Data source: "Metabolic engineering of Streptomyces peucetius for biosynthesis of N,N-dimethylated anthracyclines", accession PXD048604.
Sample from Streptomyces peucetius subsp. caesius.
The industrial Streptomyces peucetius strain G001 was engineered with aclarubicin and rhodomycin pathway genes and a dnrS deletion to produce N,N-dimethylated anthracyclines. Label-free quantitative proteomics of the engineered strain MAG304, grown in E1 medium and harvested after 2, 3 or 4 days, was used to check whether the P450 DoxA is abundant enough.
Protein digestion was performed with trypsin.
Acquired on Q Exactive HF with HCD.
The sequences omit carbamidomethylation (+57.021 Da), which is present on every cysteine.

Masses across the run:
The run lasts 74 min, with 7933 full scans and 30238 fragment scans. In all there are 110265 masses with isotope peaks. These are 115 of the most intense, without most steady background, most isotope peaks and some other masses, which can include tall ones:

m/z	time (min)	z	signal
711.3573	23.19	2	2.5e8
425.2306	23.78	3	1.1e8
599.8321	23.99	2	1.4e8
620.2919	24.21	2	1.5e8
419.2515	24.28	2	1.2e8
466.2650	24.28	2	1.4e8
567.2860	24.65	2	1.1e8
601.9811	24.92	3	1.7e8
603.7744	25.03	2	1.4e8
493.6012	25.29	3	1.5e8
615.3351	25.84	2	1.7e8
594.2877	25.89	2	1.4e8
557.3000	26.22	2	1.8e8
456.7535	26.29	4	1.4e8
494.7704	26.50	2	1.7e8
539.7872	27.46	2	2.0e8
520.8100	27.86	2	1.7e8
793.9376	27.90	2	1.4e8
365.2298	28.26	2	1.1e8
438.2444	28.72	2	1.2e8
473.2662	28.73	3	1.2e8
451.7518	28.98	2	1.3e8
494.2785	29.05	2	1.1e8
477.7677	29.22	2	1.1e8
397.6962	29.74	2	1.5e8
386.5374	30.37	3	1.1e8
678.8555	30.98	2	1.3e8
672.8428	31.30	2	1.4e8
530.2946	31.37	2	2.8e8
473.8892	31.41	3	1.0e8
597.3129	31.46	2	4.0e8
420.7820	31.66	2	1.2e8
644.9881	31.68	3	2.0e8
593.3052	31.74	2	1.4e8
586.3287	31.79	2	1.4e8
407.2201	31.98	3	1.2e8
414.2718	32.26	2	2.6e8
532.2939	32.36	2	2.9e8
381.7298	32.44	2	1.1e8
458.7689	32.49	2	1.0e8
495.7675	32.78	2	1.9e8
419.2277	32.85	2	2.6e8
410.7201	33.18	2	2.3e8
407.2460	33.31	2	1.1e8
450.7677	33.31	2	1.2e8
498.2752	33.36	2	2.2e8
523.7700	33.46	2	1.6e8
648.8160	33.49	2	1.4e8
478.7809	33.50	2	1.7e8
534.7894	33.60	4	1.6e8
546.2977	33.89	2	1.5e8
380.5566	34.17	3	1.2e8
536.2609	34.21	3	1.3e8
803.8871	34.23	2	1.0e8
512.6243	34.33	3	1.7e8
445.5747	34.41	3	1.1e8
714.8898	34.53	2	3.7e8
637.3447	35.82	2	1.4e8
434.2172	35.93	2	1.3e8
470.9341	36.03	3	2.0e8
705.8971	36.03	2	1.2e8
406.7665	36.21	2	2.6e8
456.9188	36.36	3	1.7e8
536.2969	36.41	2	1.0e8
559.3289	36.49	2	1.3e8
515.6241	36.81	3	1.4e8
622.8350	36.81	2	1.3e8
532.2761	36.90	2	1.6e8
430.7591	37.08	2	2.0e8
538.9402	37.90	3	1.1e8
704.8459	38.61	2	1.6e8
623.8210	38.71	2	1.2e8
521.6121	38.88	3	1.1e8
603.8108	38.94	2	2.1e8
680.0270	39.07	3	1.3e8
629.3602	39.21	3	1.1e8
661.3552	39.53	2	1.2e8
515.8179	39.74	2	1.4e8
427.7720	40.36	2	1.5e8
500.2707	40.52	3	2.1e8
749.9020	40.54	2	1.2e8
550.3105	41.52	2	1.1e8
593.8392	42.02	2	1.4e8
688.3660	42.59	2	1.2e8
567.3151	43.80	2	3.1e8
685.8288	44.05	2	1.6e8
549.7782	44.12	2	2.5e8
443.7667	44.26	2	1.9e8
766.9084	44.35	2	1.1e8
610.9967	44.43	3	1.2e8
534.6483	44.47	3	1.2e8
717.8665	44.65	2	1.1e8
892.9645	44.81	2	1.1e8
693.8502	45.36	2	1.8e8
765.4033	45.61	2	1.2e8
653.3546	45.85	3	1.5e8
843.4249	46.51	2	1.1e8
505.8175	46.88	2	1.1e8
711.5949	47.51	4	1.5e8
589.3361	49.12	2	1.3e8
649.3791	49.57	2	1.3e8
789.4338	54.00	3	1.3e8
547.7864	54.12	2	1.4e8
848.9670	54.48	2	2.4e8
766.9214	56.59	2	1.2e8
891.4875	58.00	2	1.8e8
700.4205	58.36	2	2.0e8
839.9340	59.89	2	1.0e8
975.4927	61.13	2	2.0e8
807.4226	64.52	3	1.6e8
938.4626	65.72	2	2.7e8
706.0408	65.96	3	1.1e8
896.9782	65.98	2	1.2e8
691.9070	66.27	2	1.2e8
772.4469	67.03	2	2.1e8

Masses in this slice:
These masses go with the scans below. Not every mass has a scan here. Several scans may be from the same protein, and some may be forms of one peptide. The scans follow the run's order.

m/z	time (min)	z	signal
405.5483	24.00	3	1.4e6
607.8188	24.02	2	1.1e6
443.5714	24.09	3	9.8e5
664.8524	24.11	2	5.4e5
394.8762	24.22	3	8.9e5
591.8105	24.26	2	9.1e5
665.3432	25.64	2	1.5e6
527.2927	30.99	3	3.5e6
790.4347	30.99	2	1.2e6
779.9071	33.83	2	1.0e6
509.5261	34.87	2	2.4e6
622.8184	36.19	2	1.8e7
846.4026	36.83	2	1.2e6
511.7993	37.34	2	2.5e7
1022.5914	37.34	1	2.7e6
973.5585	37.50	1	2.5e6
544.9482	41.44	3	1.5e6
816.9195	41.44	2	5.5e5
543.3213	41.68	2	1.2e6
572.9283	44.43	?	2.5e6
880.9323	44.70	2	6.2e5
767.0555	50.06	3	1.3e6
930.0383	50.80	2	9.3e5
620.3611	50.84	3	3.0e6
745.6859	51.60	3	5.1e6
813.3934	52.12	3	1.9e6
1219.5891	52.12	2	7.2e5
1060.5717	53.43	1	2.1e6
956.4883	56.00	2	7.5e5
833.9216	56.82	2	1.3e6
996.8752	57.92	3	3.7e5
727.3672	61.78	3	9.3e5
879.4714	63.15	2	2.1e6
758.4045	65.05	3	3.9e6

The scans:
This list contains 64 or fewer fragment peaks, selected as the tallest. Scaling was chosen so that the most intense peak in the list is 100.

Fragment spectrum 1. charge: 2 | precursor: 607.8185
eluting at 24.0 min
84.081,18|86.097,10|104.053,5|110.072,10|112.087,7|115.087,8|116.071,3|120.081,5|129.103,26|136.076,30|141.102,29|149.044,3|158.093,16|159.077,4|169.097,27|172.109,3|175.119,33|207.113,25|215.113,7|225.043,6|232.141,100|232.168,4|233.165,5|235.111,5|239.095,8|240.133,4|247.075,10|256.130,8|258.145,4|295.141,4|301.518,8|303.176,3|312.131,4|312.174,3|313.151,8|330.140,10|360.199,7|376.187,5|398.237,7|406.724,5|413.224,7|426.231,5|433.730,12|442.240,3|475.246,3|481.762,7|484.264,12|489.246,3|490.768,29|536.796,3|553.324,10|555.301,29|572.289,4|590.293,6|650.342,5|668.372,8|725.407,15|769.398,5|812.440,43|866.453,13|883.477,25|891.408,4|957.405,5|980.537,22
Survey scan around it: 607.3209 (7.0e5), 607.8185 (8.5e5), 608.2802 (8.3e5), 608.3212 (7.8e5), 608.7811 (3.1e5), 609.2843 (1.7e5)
Ranking:
1) AYPASGIAATHR, probability 99%
Fragment assignments: 86.097 = imm L/I; 110.072 = imm H; 112.087 = imm R-NH3; 136.076 = imm Y; 141.102 = internal PA-CO; 158.093 = y1-NH3; 159.077 = internal AS; 169.097 = internal PA; 175.119 = y1; 207.113 = a2; 235.111 = b2; 240.133 = internal SGI-H2O; 256.130 = internal PAS; 258.145 = internal SGI; 312.174 = y2; 313.151 = internal PASG; 406.724 = y8++; 413.224 = y3; 433.730 = y9-NH3++; 442.240 = y9++; 481.762 = y10-H2O++; 484.264 = y4; 490.768 = y10++; 555.301 = y5; 725.407 = y7; 812.440 = y8; 866.453 = y9-NH3; 883.477 = y9; 980.537 = y10

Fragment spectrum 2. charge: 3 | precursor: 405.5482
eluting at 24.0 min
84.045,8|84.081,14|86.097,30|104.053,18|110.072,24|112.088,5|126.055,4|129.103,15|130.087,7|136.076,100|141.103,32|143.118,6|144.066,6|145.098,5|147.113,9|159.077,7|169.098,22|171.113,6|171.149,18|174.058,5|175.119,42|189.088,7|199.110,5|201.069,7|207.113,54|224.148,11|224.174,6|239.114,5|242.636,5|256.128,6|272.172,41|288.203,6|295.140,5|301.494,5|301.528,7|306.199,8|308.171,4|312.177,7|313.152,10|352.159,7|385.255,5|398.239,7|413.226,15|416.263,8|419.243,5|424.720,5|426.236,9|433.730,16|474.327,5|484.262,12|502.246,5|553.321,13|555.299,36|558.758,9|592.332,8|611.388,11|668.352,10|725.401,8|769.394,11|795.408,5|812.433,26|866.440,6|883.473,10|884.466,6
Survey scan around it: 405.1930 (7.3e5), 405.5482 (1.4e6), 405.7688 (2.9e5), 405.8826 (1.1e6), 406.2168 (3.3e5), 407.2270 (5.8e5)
Same neutral mass as scan 1, in a different charge state and at about the same time. Recurring here: scan 1's y1, y2, y3, y4, y5, y7, y8 and y9.
Ranking:
1) AYPASGIAATHR, probability 99%
Fragment assignments: 86.097 = imm L/I; 110.072 = imm H; 112.088 = imm R-NH3; 136.076 = imm Y; 141.103 = internal PA-CO; 143.118 = internal GI-CO; 159.077 = internal AS; 169.098 = internal PA; 171.113 = internal GI; 175.119 = y1; 207.113 = y3++; 239.114 = internal TH; 242.636 = y4++; 256.128 = internal PAS; 312.177 = y2; 313.152 = internal PASG; 413.226 = y3; 426.236 = internal PASGI; 433.730 = y9-NH3++; 484.262 = y4; 555.299 = y5; 725.401 = y7; 795.408 = y8-NH3; 812.433 = y8; 866.440 = y9-NH3; 883.473 = y9

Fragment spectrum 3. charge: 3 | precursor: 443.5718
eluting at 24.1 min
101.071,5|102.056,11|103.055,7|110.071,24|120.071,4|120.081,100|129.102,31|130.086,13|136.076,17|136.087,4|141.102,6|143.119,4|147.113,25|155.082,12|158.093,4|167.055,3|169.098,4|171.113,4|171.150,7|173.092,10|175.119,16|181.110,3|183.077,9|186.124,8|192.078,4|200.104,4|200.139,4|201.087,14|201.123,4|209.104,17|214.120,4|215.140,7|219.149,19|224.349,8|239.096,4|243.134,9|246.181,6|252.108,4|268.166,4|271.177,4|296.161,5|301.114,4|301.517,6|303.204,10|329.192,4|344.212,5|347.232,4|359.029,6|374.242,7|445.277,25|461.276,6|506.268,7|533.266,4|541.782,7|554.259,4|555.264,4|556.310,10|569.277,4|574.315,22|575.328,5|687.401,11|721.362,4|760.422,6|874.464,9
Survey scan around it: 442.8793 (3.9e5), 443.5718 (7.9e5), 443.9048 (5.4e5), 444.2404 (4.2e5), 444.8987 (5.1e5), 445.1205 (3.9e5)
Ranking:
1) FVAHNGEINTVK, probability 99%
Fragment assignments: 102.056 = imm E; 110.071 = imm H; 120.081 = imm F; 129.102 = y1-H2O; 130.086 = y1-NH3; 147.113 = y1; 219.149 = a2; 246.181 = y2; 301.114 = internal NGE; 347.232 = y3; 461.276 = y4; 506.268 = y9++; 533.266 = b10-H2O++; 541.782 = y10++; 569.277 = b5; 760.422 = y7; 874.464 = y8

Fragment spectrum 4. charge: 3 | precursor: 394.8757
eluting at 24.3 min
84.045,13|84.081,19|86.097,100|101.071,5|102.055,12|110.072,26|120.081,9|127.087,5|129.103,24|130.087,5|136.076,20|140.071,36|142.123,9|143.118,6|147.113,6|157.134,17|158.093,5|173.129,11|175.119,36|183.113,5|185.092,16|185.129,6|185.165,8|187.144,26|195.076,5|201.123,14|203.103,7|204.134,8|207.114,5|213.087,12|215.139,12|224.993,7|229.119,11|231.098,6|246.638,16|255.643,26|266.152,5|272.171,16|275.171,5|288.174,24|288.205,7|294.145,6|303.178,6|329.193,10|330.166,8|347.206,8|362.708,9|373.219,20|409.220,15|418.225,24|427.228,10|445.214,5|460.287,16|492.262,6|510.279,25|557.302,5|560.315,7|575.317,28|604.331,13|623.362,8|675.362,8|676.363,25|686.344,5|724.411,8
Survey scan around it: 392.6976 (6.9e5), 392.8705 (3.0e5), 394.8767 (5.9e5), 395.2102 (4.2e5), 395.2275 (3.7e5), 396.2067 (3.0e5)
Ranking:
1) ETVETLHTPR, probability 99%
Fragment assignments: 84.045 = imm E-H2O; 86.097 = imm L/I; 102.055 = a1; 110.072 = imm H; 158.093 = y1-NH3; 173.129 = internal TV-CO; 175.119 = y1; 183.113 = internal TV-H2O; 187.144 = internal TL-CO; 201.123 = internal TV; 203.103 = a2; 213.087 = b2-H2O; 215.139 = internal TL; 229.119 = internal VE; 231.098 = b2; 246.638 = y4-H2O++; 255.643 = y4++; 272.171 = y2; 303.178 = y5-H2O++; 330.166 = b3; 362.708 = y6++; 373.219 = y3; 418.225 = y7-H2O++; 427.228 = y7++; 492.262 = y4-H2O; 510.279 = y4; 623.362 = y5; 724.411 = y6

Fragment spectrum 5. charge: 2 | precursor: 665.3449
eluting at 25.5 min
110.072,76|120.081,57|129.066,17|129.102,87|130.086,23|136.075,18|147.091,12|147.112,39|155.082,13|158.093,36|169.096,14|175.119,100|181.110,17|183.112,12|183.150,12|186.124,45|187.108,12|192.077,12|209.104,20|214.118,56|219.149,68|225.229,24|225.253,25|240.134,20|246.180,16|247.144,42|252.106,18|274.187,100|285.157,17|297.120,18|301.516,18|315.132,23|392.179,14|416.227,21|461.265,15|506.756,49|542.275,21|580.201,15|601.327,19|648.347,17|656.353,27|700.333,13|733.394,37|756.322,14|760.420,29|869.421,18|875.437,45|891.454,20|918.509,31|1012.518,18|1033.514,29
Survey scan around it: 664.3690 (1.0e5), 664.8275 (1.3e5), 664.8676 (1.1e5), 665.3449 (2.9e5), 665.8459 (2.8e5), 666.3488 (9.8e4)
Compared with scan 3, the neutral mass is about 0.98 Da heavier. Recurring here: that scan's y1, y2, y4 and y7. Moved by the same mass, divided by the ion's charge: that scan's y8 to 875.437, y9++ to 506.756, y10++ to 542.275.
Ranking:
1) FVAHN(deam)GEINTVK, probability 99%
Fragment assignments: 110.072 = imm H; 120.081 = imm F; 129.102 = y1-H2O; 130.086 = y1-NH3; 147.112 = y1; 219.149 = a2; 246.180 = y2; 247.144 = b2; 461.265 = y4; 506.756 = y9++; 542.275 = y10++; 756.322 = b7; 760.420 = y7; 869.421 = b8; 875.437 = y8; 1012.518 = y9

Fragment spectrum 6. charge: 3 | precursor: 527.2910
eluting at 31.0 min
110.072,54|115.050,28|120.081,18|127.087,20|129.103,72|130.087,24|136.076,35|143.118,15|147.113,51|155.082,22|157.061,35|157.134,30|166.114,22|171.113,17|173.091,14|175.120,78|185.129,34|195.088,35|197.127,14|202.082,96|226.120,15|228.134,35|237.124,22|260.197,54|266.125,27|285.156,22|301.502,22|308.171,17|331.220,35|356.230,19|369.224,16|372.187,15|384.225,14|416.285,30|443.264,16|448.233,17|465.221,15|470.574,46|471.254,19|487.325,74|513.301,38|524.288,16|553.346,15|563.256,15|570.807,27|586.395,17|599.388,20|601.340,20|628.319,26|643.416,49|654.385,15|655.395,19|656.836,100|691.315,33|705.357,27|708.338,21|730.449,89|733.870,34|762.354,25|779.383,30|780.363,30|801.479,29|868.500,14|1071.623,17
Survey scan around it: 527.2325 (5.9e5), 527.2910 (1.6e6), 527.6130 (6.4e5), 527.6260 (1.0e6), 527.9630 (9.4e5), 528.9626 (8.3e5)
Ranking:
1) SNIGHAQAASGVAGVIK, probability 99%
Fragment assignments: 110.072 = imm H; 129.103 = y1-H2O; 130.087 = y1-NH3; 147.113 = y1; 202.082 = b2; 228.134 = internal GVA; 260.197 = y2; 266.125 = internal GHA; 285.156 = internal NIG; 308.171 = internal IGH; 372.187 = b4; 416.285 = y4; 487.325 = y5; 563.256 = b6-NH3; 586.395 = y6; 643.416 = y7; 691.315 = b7-NH3; 708.338 = b7; 730.449 = y8; 762.354 = b8-NH3; 779.383 = b8; 801.479 = y9; 1071.623 = y12

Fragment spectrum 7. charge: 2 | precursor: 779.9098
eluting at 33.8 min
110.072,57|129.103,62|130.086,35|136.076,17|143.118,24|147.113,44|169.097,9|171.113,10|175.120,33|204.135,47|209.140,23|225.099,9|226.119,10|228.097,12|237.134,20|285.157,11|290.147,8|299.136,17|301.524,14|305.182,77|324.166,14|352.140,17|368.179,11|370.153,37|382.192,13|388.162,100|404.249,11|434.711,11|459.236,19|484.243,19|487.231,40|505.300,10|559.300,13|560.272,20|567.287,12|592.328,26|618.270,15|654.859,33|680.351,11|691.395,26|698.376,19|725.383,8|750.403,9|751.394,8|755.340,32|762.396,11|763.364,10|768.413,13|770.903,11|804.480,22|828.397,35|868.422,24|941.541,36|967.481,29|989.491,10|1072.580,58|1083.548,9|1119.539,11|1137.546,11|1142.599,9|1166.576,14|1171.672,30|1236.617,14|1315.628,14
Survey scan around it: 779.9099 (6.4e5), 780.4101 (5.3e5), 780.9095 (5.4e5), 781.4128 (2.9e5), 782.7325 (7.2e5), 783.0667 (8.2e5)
Ranking:
1) YSHVMHIVSTVTGK, probability 99%
Fragment assignments: 110.072 = imm H; 129.103 = y1-H2O; 130.086 = y1-NH3; 136.076 = imm Y; 147.113 = y1; 204.135 = y2; 209.140 = internal HV-CO; 225.099 = internal SH; 237.134 = internal HV; 305.182 = y3; 324.166 = internal SHV; 370.153 = b3-H2O; 382.192 = internal MHI; 388.162 = b3; 404.249 = y4; 434.711 = b7++; 459.236 = a4; 484.243 = b8++; 487.231 = b4; 505.300 = y5; 592.328 = y6; 618.270 = b5; 654.859 = y12++; 691.395 = y7; 698.376 = y13++; 755.340 = b6; 770.903 = precursor-H2O++; 804.480 = y8; 868.422 = b7; 941.541 = y9; 967.481 = b8; 1072.580 = y10; 1137.546 = b10-H2O; 1236.617 = b11-H2O

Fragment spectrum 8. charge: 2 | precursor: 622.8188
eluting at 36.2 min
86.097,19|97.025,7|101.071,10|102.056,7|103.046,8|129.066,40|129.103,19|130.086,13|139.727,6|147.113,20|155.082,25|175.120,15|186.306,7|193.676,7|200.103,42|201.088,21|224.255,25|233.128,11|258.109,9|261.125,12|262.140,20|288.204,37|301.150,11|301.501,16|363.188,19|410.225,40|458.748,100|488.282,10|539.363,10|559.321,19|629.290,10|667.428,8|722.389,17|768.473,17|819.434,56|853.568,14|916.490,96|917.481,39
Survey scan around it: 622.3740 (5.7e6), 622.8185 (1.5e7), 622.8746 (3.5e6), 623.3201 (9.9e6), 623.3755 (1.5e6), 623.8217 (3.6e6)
Ranking:
1) AGAEPPYAAELR, probability 99%
Fragment assignments: 86.097 = imm L/I; 101.071 = a2; 102.056 = imm E; 129.066 = b2; 175.120 = y1; 200.103 = b3; 201.088 = internal AE; 233.128 = internal PY-CO; 258.109 = internal GAE; 261.125 = internal PY; 288.204 = y2; 410.225 = y7++; 458.748 = y8++; 488.282 = y4; 559.321 = y5; 629.290 = internal PPYAAE; 722.389 = y6; 819.434 = y7; 916.490 = y8

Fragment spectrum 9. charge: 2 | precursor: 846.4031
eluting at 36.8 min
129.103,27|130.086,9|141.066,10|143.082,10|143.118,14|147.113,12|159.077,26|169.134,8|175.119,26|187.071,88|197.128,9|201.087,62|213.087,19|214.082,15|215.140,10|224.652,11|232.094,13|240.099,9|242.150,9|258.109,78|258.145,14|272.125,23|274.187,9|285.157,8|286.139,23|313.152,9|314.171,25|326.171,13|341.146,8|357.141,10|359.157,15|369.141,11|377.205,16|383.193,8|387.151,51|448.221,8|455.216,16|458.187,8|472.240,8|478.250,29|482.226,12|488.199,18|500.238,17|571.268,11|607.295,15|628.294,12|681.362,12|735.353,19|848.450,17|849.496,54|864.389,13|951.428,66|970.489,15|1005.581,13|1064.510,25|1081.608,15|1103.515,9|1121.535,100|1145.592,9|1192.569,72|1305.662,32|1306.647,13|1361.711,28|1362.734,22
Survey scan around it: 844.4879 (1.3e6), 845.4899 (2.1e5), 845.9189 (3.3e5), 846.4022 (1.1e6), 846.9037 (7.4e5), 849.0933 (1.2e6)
Ranking:
1) DAAELAGLSEQETTEK, probability 99%
Fragment assignments: 129.103 = y1-H2O; 130.086 = y1-NH3; 143.082 = internal AA; 147.113 = y1; 159.077 = a2; 187.071 = b2; 201.087 = internal AE; 240.099 = b3-H2O; 242.150 = internal LAG; 258.109 = b3; 258.145 = y2-H2O; 272.125 = internal AAE; 314.171 = internal AEL; 359.157 = a4; 369.141 = b4-H2O; 377.205 = y3; 387.151 = b4; 472.240 = a5; 478.250 = y4; 482.226 = b5-H2O; 488.199 = internal EQET; 500.238 = b5; 571.268 = b6; 607.295 = y5; 628.294 = b7; 735.353 = y6; 864.389 = y7; 951.428 = y8; 1064.510 = y9; 1103.515 = y10-H2O; 1121.535 = y10; 1192.569 = y11; 1305.662 = y12

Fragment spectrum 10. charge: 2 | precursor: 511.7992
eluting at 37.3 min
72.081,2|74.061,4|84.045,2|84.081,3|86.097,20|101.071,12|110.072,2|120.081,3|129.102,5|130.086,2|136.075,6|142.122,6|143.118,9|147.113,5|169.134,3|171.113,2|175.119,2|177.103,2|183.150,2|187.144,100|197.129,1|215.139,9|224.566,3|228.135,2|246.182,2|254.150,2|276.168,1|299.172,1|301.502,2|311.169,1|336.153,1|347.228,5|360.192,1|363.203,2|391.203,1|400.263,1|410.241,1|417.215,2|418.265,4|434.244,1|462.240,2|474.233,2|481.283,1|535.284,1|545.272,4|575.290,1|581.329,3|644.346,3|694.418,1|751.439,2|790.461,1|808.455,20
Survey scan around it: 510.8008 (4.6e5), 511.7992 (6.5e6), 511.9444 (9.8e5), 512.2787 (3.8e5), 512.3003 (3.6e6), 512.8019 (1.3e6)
Ranking:
1) TIGGLYATVK, probability 99%
Fragment assignments: 72.081 = imm V; 74.061 = a1; 84.081 = imm K-NH3; 86.097 = imm L/I; 129.102 = y1-H2O; 130.086 = y1-NH3; 136.075 = imm Y; 143.118 = internal IG-CO; 147.113 = y1; 171.113 = internal IG; 187.144 = a2; 197.129 = b2-H2O; 215.139 = b2; 228.135 = internal IGG; 246.182 = y2; 254.150 = b3-H2O; 311.169 = b4-H2O; 336.153 = internal YAT; 347.228 = y3; 418.265 = y4; 581.329 = y5; 694.418 = y6; 751.439 = y7; 808.455 = y8

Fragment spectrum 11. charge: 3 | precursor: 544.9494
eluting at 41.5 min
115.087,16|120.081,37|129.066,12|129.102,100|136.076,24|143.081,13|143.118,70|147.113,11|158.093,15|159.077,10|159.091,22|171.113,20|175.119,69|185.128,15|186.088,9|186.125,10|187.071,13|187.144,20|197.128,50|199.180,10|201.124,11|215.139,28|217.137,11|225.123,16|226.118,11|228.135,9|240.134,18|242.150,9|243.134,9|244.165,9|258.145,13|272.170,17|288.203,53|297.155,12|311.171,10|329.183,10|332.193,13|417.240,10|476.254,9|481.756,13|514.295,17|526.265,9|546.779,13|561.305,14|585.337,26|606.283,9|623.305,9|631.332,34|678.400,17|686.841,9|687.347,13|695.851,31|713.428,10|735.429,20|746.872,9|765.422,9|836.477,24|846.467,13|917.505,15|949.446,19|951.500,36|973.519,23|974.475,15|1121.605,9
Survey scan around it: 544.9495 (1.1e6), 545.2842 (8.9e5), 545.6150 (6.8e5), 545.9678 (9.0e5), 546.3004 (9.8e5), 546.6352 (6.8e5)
Ranking:
1) ELEGLEERYPELR, probability 99%
Fragment assignments: 136.076 = imm Y; 158.093 = y1-NH3; 175.119 = y1; 215.139 = a2; 225.123 = b2-H2O; 243.134 = b2; 288.203 = y2; 481.756 = y7++; 514.295 = y4; 631.332 = y10++; 686.841 = y11-H2O++; 687.347 = y11-H2O++ iso1; 695.851 = y11++

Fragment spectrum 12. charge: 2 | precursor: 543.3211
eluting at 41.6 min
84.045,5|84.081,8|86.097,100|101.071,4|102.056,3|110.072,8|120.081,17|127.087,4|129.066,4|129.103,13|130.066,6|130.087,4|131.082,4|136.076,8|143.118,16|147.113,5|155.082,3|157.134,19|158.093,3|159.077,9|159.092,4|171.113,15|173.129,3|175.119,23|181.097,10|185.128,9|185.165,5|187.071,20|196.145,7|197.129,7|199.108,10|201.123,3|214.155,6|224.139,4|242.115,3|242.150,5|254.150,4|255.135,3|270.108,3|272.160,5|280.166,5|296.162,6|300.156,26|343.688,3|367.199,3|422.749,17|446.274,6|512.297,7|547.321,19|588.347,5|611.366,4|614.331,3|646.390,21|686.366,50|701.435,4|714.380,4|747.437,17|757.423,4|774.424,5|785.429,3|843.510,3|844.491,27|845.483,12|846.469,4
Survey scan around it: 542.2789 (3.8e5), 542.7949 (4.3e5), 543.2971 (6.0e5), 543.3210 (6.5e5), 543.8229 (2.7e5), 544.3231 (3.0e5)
Ranking:
1) AGLPTVTASLR, probability 99%
Fragment assignments: 86.097 = imm L/I; 101.071 = a2; 129.066 = b2; 158.093 = y1-NH3; 175.119 = y1; 214.155 = a3; 224.139 = b3-H2O; 242.150 = b3; 254.150 = internal VTA-H2O; 272.160 = internal VTA; 422.749 = y8++; 446.274 = y4; 547.321 = y5; 646.390 = y6; 747.437 = y7; 844.491 = y8

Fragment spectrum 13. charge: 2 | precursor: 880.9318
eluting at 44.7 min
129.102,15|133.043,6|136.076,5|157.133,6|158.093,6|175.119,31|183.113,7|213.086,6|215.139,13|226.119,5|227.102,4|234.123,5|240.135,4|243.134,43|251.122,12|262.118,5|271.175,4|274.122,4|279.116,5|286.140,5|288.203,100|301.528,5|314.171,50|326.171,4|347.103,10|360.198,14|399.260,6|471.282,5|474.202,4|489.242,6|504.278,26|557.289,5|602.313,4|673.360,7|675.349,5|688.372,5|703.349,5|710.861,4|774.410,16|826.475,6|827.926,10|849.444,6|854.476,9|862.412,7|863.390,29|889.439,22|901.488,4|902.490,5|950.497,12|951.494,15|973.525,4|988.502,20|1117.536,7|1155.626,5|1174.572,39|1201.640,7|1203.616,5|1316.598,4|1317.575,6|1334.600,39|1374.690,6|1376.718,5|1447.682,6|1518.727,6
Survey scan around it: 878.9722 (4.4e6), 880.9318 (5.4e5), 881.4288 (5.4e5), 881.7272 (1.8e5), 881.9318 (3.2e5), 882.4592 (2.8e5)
Ranking:
1) IEAICGEVDTAIEGGAR, probability 99%
Fragment assignments: 133.043 = imm C(cam); 158.093 = y1-NH3; 175.119 = y1; 215.139 = a2; 243.134 = b2; 274.122 = internal IC; 286.140 = internal GEV; 314.171 = b3; 347.103 = internal CGE; 360.198 = y4; 474.202 = internal EAIC; 489.242 = y5; 673.360 = y7; 774.410 = y8; 889.439 = y9; 988.502 = y10; 1117.536 = y11; 1174.572 = y12; 1316.598 = y13-H2O; 1317.575 = y13-NH3; 1334.600 = y13; 1447.682 = y14; 1518.727 = y15

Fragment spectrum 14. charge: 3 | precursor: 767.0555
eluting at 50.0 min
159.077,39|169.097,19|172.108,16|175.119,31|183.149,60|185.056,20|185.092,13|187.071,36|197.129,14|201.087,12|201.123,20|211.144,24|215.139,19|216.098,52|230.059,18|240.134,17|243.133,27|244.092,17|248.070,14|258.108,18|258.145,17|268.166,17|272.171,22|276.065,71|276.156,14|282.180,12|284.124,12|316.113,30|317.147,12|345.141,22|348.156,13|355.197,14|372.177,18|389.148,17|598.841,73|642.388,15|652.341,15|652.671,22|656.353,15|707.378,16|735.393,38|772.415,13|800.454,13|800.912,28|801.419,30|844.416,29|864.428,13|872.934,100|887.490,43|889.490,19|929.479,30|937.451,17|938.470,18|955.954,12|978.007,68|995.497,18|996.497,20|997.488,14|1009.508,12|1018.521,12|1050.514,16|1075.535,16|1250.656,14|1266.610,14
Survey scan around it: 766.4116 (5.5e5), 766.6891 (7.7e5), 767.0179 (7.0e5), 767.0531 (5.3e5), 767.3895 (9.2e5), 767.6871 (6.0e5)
Ranking:
1) TGGEPLGSMGTDSPIAALSERPR, probability 99%
Fragment assignments: 159.077 = b2; 175.119 = y1; 216.098 = b3; 240.134 = internal LGS-H2O; 244.092 = internal GGE; 258.145 = internal LGS; 268.166 = internal PLG; 272.171 = y2; 282.180 = internal PIA; 284.124 = internal GEP; 317.147 = a4; 345.141 = b4; 355.197 = internal PLGS; 598.841 = y11++; 656.353 = y12++; 735.393 = y14++; 800.912 = y15++; 801.419 = y15++ iso1; 844.416 = y16++; 864.428 = y17-NH3++; 872.934 = y17++; 929.479 = y18++; 978.007 = y19++

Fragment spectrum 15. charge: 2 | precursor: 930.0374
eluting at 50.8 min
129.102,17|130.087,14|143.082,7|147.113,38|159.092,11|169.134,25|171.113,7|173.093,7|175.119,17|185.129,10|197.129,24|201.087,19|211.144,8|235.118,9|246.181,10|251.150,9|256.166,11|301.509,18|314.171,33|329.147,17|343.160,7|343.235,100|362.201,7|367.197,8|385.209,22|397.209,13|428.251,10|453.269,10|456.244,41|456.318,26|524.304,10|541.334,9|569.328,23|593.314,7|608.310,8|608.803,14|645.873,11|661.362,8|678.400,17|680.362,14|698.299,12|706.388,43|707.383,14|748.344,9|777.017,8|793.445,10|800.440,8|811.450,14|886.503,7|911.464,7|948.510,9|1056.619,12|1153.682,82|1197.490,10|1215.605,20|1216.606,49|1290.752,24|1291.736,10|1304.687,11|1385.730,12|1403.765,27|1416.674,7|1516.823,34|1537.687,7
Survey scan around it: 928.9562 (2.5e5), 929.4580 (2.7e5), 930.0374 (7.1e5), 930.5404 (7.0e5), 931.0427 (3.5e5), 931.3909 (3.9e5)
Ranking:
1) AELAALHPGIETTVLPVK, probability 99%
Fragment assignments: 129.102 = y1-H2O; 130.087 = y1-NH3; 143.082 = internal AA; 147.113 = y1; 169.134 = internal PV-CO; 171.113 = internal GI; 173.093 = a2; 185.129 = internal LA; 197.129 = internal PV; 201.087 = b2; 211.144 = internal LP; 235.118 = internal HP; 246.181 = y2; 251.150 = internal LH; 256.166 = internal LAA; 314.171 = b3; 343.235 = y3; 367.197 = b4-H2O; 385.209 = b4; 397.209 = internal PGIE; 428.251 = a5; 456.244 = b5; 456.318 = y4; 541.334 = a6; 569.328 = b6; 593.314 = b12-H2O++; 645.873 = y12++; 706.388 = b7; 1153.682 = y11; 1290.752 = y12; 1304.687 = b13; 1385.730 = b14-H2O; 1403.765 = b14; 1516.823 = b15

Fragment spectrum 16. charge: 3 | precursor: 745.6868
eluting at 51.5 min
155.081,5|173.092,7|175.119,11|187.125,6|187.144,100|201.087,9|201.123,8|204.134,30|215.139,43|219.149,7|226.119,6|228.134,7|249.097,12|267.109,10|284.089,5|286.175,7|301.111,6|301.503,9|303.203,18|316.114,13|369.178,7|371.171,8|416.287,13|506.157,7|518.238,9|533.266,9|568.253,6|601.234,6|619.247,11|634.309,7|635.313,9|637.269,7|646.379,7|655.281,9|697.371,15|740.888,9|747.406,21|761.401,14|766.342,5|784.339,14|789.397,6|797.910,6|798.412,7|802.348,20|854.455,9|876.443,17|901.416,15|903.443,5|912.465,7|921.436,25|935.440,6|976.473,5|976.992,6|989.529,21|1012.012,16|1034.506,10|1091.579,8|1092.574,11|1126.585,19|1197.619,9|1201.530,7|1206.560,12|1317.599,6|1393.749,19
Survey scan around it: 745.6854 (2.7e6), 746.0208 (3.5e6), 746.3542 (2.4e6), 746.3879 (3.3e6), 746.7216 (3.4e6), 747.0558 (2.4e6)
Ranking:
1) EHPGFSFVQGDICDTELVGK, probability 99%
Fragment assignments: 204.134 = y2; 249.097 = b2-H2O; 267.109 = b2; 286.175 = y3-NH3; 303.203 = y3; 416.287 = y4; 506.157 = internal CDTE; 568.253 = b5; 637.269 = b6-H2O; 646.379 = y6; 655.281 = b6; 761.401 = y7; 784.339 = b7-H2O; 802.348 = b7; 901.416 = b8; 921.436 = y8; 976.473 = y18-NH3++; 1034.506 = y9; 1201.530 = b11; 1206.560 = y11; 1317.599 = y12-NH3

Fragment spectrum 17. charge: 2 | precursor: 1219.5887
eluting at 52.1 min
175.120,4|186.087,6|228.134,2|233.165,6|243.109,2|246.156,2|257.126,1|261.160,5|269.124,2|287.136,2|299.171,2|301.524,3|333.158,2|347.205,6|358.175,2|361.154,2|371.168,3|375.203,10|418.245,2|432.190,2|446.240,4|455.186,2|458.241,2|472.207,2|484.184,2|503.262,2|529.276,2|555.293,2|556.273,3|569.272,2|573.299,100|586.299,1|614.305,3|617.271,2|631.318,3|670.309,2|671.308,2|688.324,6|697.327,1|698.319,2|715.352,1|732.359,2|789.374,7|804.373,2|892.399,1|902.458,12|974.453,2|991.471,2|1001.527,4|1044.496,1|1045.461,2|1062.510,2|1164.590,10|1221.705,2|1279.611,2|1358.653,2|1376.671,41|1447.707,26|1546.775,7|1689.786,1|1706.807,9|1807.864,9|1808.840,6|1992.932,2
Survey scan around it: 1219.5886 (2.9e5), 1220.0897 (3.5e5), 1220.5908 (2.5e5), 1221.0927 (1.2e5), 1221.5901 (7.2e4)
Ranking:
1) FLNAGQTCVAPDYVLTDPETAR, probability 99%
Fragment assignments: 175.120 = y1; 186.087 = internal NA; 228.134 = internal LN; 233.165 = a2; 243.109 = internal NAG; 246.156 = y2; 257.126 = internal AGQ; 261.160 = b2; 269.124 = internal GQT-H2O; 287.136 = internal GQT; 299.171 = internal LNA; 347.205 = y3; 358.175 = b3-NH3; 361.154 = internal TCV; 371.168 = internal NAGQ; 375.203 = b3; 418.245 = a4; 432.190 = internal TCVA; 446.240 = b4; 503.262 = b5; 555.293 = y5-H2O; 556.273 = y5-NH3; 573.299 = y5; 631.318 = b6; 688.324 = y6; 789.374 = y7; 892.399 = b8; 902.458 = y8; 991.471 = b9; 1001.527 = y9; 1044.496 = b10-H2O; 1062.510 = b10; 1164.590 = y10; 1279.611 = y11; 1358.653 = y12-H2O; 1376.671 = y12; 1447.707 = y13; 1546.775 = y14; 1689.786 = y15-NH3; 1706.807 = y15; 1807.864 = y16; 1992.932 = y18

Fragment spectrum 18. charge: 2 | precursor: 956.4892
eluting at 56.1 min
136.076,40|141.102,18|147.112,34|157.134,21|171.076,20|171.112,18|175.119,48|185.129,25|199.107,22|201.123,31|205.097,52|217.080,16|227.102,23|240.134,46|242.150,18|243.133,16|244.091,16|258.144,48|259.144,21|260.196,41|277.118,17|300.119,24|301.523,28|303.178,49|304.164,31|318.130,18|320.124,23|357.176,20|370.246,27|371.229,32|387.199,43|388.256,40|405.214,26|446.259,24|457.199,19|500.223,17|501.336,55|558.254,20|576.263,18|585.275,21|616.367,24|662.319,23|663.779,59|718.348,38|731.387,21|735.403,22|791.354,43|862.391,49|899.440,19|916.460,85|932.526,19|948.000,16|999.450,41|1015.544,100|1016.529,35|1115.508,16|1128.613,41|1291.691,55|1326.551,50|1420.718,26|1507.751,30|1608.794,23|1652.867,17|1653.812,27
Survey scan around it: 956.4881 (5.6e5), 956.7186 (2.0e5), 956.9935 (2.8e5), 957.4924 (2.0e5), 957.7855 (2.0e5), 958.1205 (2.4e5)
Ranking:
1) FGVTSEYLVNADDIQIK, probability 99%
Fragment assignments: 136.076 = imm Y; 147.112 = y1; 201.123 = internal VT; 205.097 = b2; 217.080 = internal SE; 240.134 = internal GVT-H2O; 242.150 = internal IQ; 258.144 = internal GVT; 260.196 = y2; 300.119 = internal TSE-H2O; 304.164 = b3; 318.130 = internal TSE; 357.176 = internal DIQ; 370.246 = y3-H2O; 371.229 = y3-NH3; 387.199 = b4-H2O; 388.256 = y3; 405.214 = b4; 501.336 = y4; 616.367 = y5; 731.387 = y6; 899.440 = y8-NH3; 916.460 = y8; 1015.544 = y9; 1128.613 = y10; 1291.691 = y11; 1420.718 = y12; 1507.751 = y13; 1608.794 = y14

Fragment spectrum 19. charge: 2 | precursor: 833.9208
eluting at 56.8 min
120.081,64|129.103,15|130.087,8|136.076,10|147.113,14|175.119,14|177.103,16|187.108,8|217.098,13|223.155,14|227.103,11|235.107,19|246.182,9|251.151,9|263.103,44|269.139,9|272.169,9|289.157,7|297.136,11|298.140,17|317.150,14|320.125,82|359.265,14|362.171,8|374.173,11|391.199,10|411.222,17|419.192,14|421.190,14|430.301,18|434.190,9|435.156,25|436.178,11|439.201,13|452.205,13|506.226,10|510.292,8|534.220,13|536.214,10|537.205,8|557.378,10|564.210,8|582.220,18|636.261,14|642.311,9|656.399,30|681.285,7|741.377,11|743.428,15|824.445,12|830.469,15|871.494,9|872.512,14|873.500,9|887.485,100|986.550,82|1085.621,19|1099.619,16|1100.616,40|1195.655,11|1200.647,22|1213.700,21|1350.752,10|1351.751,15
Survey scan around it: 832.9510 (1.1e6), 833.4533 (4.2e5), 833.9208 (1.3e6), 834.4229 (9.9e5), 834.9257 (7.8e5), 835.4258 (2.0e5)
Ranking:
1) FDGFDVVGSSPEALVK, probability 99%
Fragment assignments: 120.081 = imm F; 129.103 = y1-H2O; 130.087 = y1-NH3; 147.113 = y1; 227.103 = internal PE; 235.107 = a2; 246.182 = y2; 263.103 = b2; 298.140 = internal PEA; 320.125 = b3; 359.265 = y3; 362.171 = internal FDV; 411.222 = internal PEAL; 419.192 = internal GFDV; 430.301 = y4; 510.292 = internal PEALV; 564.210 = b5-H2O; 582.220 = b5; 656.399 = y6; 681.285 = b6; 743.428 = y7; 830.469 = y8; 887.485 = y9; 986.550 = y10; 1085.621 = y11; 1200.647 = y12

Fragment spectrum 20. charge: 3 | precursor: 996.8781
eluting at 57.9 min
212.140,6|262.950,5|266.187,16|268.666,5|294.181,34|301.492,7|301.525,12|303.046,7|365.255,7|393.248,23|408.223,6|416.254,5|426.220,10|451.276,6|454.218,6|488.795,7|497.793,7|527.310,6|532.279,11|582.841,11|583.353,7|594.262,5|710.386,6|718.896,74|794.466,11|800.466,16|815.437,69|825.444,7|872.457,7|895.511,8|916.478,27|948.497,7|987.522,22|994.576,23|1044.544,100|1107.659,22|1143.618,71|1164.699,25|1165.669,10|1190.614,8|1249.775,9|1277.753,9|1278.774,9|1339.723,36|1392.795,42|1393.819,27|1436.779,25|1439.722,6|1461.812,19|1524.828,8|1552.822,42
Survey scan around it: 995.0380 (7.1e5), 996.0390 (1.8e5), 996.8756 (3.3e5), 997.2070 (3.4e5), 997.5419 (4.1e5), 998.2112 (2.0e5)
Ranking:
1) IWARPAVTVLGIDCPPVVGATPSVQASAR, probability 99%
Fragment assignments: 294.181 = internal PPV; 393.248 = internal PPVV; 408.223 = y8++; 488.795 = b9-H2O++; 497.793 = b9++; 527.310 = b4; 532.279 = y5; 582.841 = b11++; 710.386 = y15-NH3++; 718.896 = y15++; 794.466 = b7; 815.437 = y8; 825.444 = b15++; 895.511 = b8; 916.478 = y9; 987.522 = y10; 994.576 = b9; 1044.544 = y11; 1107.659 = b10; 1143.618 = y12; 1164.699 = b11; 1249.775 = a12; 1277.753 = b12; 1339.723 = y14; 1392.795 = b13; 1436.779 = y15; 1524.828 = a14; 1552.822 = b14

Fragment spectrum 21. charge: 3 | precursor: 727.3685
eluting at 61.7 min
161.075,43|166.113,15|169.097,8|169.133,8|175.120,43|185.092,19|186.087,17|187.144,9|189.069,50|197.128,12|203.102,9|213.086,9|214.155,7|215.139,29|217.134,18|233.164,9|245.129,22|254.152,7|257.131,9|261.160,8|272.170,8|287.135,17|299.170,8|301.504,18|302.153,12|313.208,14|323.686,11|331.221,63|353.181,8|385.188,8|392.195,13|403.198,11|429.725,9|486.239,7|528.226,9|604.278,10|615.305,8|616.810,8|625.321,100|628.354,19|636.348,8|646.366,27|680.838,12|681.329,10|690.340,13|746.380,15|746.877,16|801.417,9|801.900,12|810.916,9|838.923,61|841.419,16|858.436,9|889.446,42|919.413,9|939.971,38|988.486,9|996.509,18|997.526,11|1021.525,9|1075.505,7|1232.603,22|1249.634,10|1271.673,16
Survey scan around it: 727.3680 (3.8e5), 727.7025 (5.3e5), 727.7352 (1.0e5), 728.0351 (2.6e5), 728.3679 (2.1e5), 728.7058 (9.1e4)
Ranking:
1) GMLTTGQLEPFFPDLSDRR, probability 99%
Fragment assignments: 161.075 = a2; 166.113 = y2++; 175.120 = y1; 185.092 = internal PD-CO; 186.087 = internal GQ; 187.144 = internal LT-CO; 189.069 = b2; 197.128 = internal LT-H2O; 203.102 = internal TT; 213.086 = internal PD; 215.139 = internal LT; 217.134 = internal PF-CO; 245.129 = internal PF; 287.135 = internal TGQ; 299.170 = internal GQL; 302.153 = b3; 313.208 = y2-H2O; 323.686 = y5++; 331.221 = y2; 385.188 = b4-H2O; 392.195 = internal PFF; 403.198 = b4; 429.725 = y7++; 486.239 = b5-H2O; 528.226 = internal PDLSD; 604.278 = internal PFFPD; 616.810 = y10-NH3++; 625.321 = y10++; 628.354 = y5-H2O; 646.366 = y5; 680.838 = y11-H2O++; 681.329 = y11-NH3++; 746.380 = y12++; 746.877 = y12++ iso1; 801.417 = y13-H2O++; 801.900 = y13-NH3++; 838.923 = y14++; 841.419 = y7-NH3; 858.436 = y7; 889.446 = y15++; 939.971 = y16++; 988.486 = y8-NH3; 996.509 = y17++; 1232.603 = y10-NH3; 1249.634 = y10

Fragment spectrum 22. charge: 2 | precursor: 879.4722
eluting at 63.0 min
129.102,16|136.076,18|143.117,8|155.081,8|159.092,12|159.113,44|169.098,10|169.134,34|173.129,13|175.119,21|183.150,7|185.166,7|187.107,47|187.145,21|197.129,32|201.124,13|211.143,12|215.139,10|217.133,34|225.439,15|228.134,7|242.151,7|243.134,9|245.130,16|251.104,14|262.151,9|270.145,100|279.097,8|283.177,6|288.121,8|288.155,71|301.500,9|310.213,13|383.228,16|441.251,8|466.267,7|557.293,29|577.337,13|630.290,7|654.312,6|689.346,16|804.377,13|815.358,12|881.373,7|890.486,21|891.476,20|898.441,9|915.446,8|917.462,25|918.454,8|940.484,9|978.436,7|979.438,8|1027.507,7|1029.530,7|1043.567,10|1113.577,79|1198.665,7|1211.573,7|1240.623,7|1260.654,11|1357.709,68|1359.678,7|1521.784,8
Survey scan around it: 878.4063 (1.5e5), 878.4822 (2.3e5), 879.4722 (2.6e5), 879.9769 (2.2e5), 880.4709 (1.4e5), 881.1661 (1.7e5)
Ranking:
1) SVTLPFPVIDNDELAK, probability 99%
Fragment assignments: 129.102 = y1-H2O; 159.113 = a2; 169.098 = b2-H2O; 169.134 = internal PV-CO; 183.150 = internal LP-CO; 187.107 = b2; 187.145 = internal TL-CO; 197.129 = internal PV; 201.124 = y2-NH3; 211.143 = internal LP; 215.139 = internal TL; 217.133 = internal PF-CO; 243.134 = internal EL; 245.130 = internal PF; 270.145 = b3-H2O; 288.155 = b3; 310.213 = internal PVI; 383.228 = b4-H2O; 441.251 = internal PFPV; 557.293 = y10++; 654.312 = internal PVIDND; 689.346 = y6; 804.377 = y7; 917.462 = y8; 1113.577 = y10; 1260.654 = y11; 1357.709 = y12

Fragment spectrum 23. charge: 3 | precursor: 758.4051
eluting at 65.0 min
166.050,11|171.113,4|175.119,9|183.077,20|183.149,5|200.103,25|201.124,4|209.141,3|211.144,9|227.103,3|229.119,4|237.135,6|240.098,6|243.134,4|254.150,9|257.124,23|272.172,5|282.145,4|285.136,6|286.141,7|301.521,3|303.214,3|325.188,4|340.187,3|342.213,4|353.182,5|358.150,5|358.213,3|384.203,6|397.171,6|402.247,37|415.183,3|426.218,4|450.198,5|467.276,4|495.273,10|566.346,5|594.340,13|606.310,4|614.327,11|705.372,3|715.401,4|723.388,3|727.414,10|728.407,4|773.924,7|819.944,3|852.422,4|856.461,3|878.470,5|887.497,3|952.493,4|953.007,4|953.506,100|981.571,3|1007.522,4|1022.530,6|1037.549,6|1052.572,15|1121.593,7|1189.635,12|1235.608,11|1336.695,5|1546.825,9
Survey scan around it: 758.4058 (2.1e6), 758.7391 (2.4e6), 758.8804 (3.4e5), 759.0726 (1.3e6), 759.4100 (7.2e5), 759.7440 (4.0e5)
Ranking:
1) AQGLDLEPLFHVPELPDGAVR, probability 99%
Fragment assignments: 171.113 = internal GL; 175.119 = y1; 183.077 = b2-NH3; 183.149 = internal PL-CO; 200.103 = b2; 201.124 = internal LD-CO; 209.141 = internal HV-CO; 211.144 = internal PL; 227.103 = internal EP; 229.119 = internal LD; 237.135 = internal HV; 240.098 = b3-NH3; 243.134 = internal LE; 257.124 = b3; 285.136 = internal FH; 286.141 = internal GLD; 340.187 = internal LEP; 353.182 = b4-NH3; 358.213 = internal PLF; 384.203 = internal FHV; 402.247 = y4; 495.273 = internal PLFH; 594.340 = internal PLFHV; 614.327 = y6; 727.414 = y7; 773.924 = y14++; 856.461 = y8; 952.493 = y17++; 953.506 = y9; 1037.549 = y19++; 1052.572 = y10; 1189.635 = y11; 1336.695 = y12; 1546.825 = y14

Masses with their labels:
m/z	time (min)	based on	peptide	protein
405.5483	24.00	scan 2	AYPASGIAATHR	gltB
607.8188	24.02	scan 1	AYPASGIAATHR	gltB
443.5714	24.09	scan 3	FVAHNGEINTVK	gltB
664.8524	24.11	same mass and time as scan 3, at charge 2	FVAHNGEINTVK	gltB
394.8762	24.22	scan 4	ETVETLHTPR	trpE
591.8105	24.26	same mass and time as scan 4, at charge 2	ETVETLHTPR	trpE
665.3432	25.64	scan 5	FVAHN(deam)GEINTVK	gltB
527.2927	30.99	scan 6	SNIGHAQAASGVAGVIK	-
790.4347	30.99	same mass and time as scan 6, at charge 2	SNIGHAQAASGVAGVIK	-
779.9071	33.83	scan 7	YSHVMHIVSTVTGK	trpE
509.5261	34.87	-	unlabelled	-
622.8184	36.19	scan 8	AGAEPPYAAELR	-
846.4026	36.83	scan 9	DAAELAGLSEQETTEK	gltB
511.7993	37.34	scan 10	TIGGLYATVK	-
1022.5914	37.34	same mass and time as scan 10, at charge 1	TIGGLYATVK	-
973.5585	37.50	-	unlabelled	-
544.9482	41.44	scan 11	ELEGLEERYPELR	-
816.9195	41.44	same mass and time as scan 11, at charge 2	ELEGLEERYPELR	-
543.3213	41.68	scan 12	AGLPTVTASLR	Dipeptidase (A0ABY6I1J4)
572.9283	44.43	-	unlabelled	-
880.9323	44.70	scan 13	IEAICGEVDTAIEGGAR	gltB
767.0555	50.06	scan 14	TGGEPLGSMGTDSPIAALSERPR	gltB
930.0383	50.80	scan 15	AELAALHPGIETTVLPVK	-
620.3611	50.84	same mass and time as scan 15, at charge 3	AELAALHPGIETTVLPVK	-
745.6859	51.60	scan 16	EHPGFSFVQGDICDTELVGK	-
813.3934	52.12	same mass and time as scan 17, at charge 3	FLNAGQTCVAPDYVLTDPETAR	-
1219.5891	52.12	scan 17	FLNAGQTCVAPDYVLTDPETAR	-
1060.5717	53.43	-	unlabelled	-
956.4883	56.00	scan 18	FGVTSEYLVNADDIQIK	gltB
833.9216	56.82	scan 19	FDGFDVVGSSPEALVK	trpE
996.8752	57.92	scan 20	IWARPAVTVLGIDCPPVVGATPSVQASAR	Dipeptidase (A0ABY6I1J4)
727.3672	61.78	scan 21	GMLTTGQLEPFFPDLSDRR	gltB
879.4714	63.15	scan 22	SVTLPFPVIDNDELAK	gltB
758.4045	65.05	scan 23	AQGLDLEPLFHVPELPDGAVR	gltB

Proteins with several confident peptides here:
- Scans 1, 2, 3, 5, 9, 13, 14, 18, 21, 22 and 23: 9 peptides of Glutamate synthase large subunit (gltB, A0ABY6I6H1). These scans cover residues 198-216, 244-255, 487-509, 558-573, 608-624, 788-799, 941-957, 1205-1225 and 1500-1515 of its 1523 residues.
- Scans 4, 7 and 19: 3 peptides of Anthranilate synthase component 1 (trpE, A0ABY6I3N7). These scans cover residues 98-107, 282-297 and 369-382 of its 500 residues.
- Scans 12 and 20: 2 peptides of Dipeptidase (OGH68_04195, A0ABY6I1J4). These scans cover residues 189-199 and 288-316 of its 454 residues.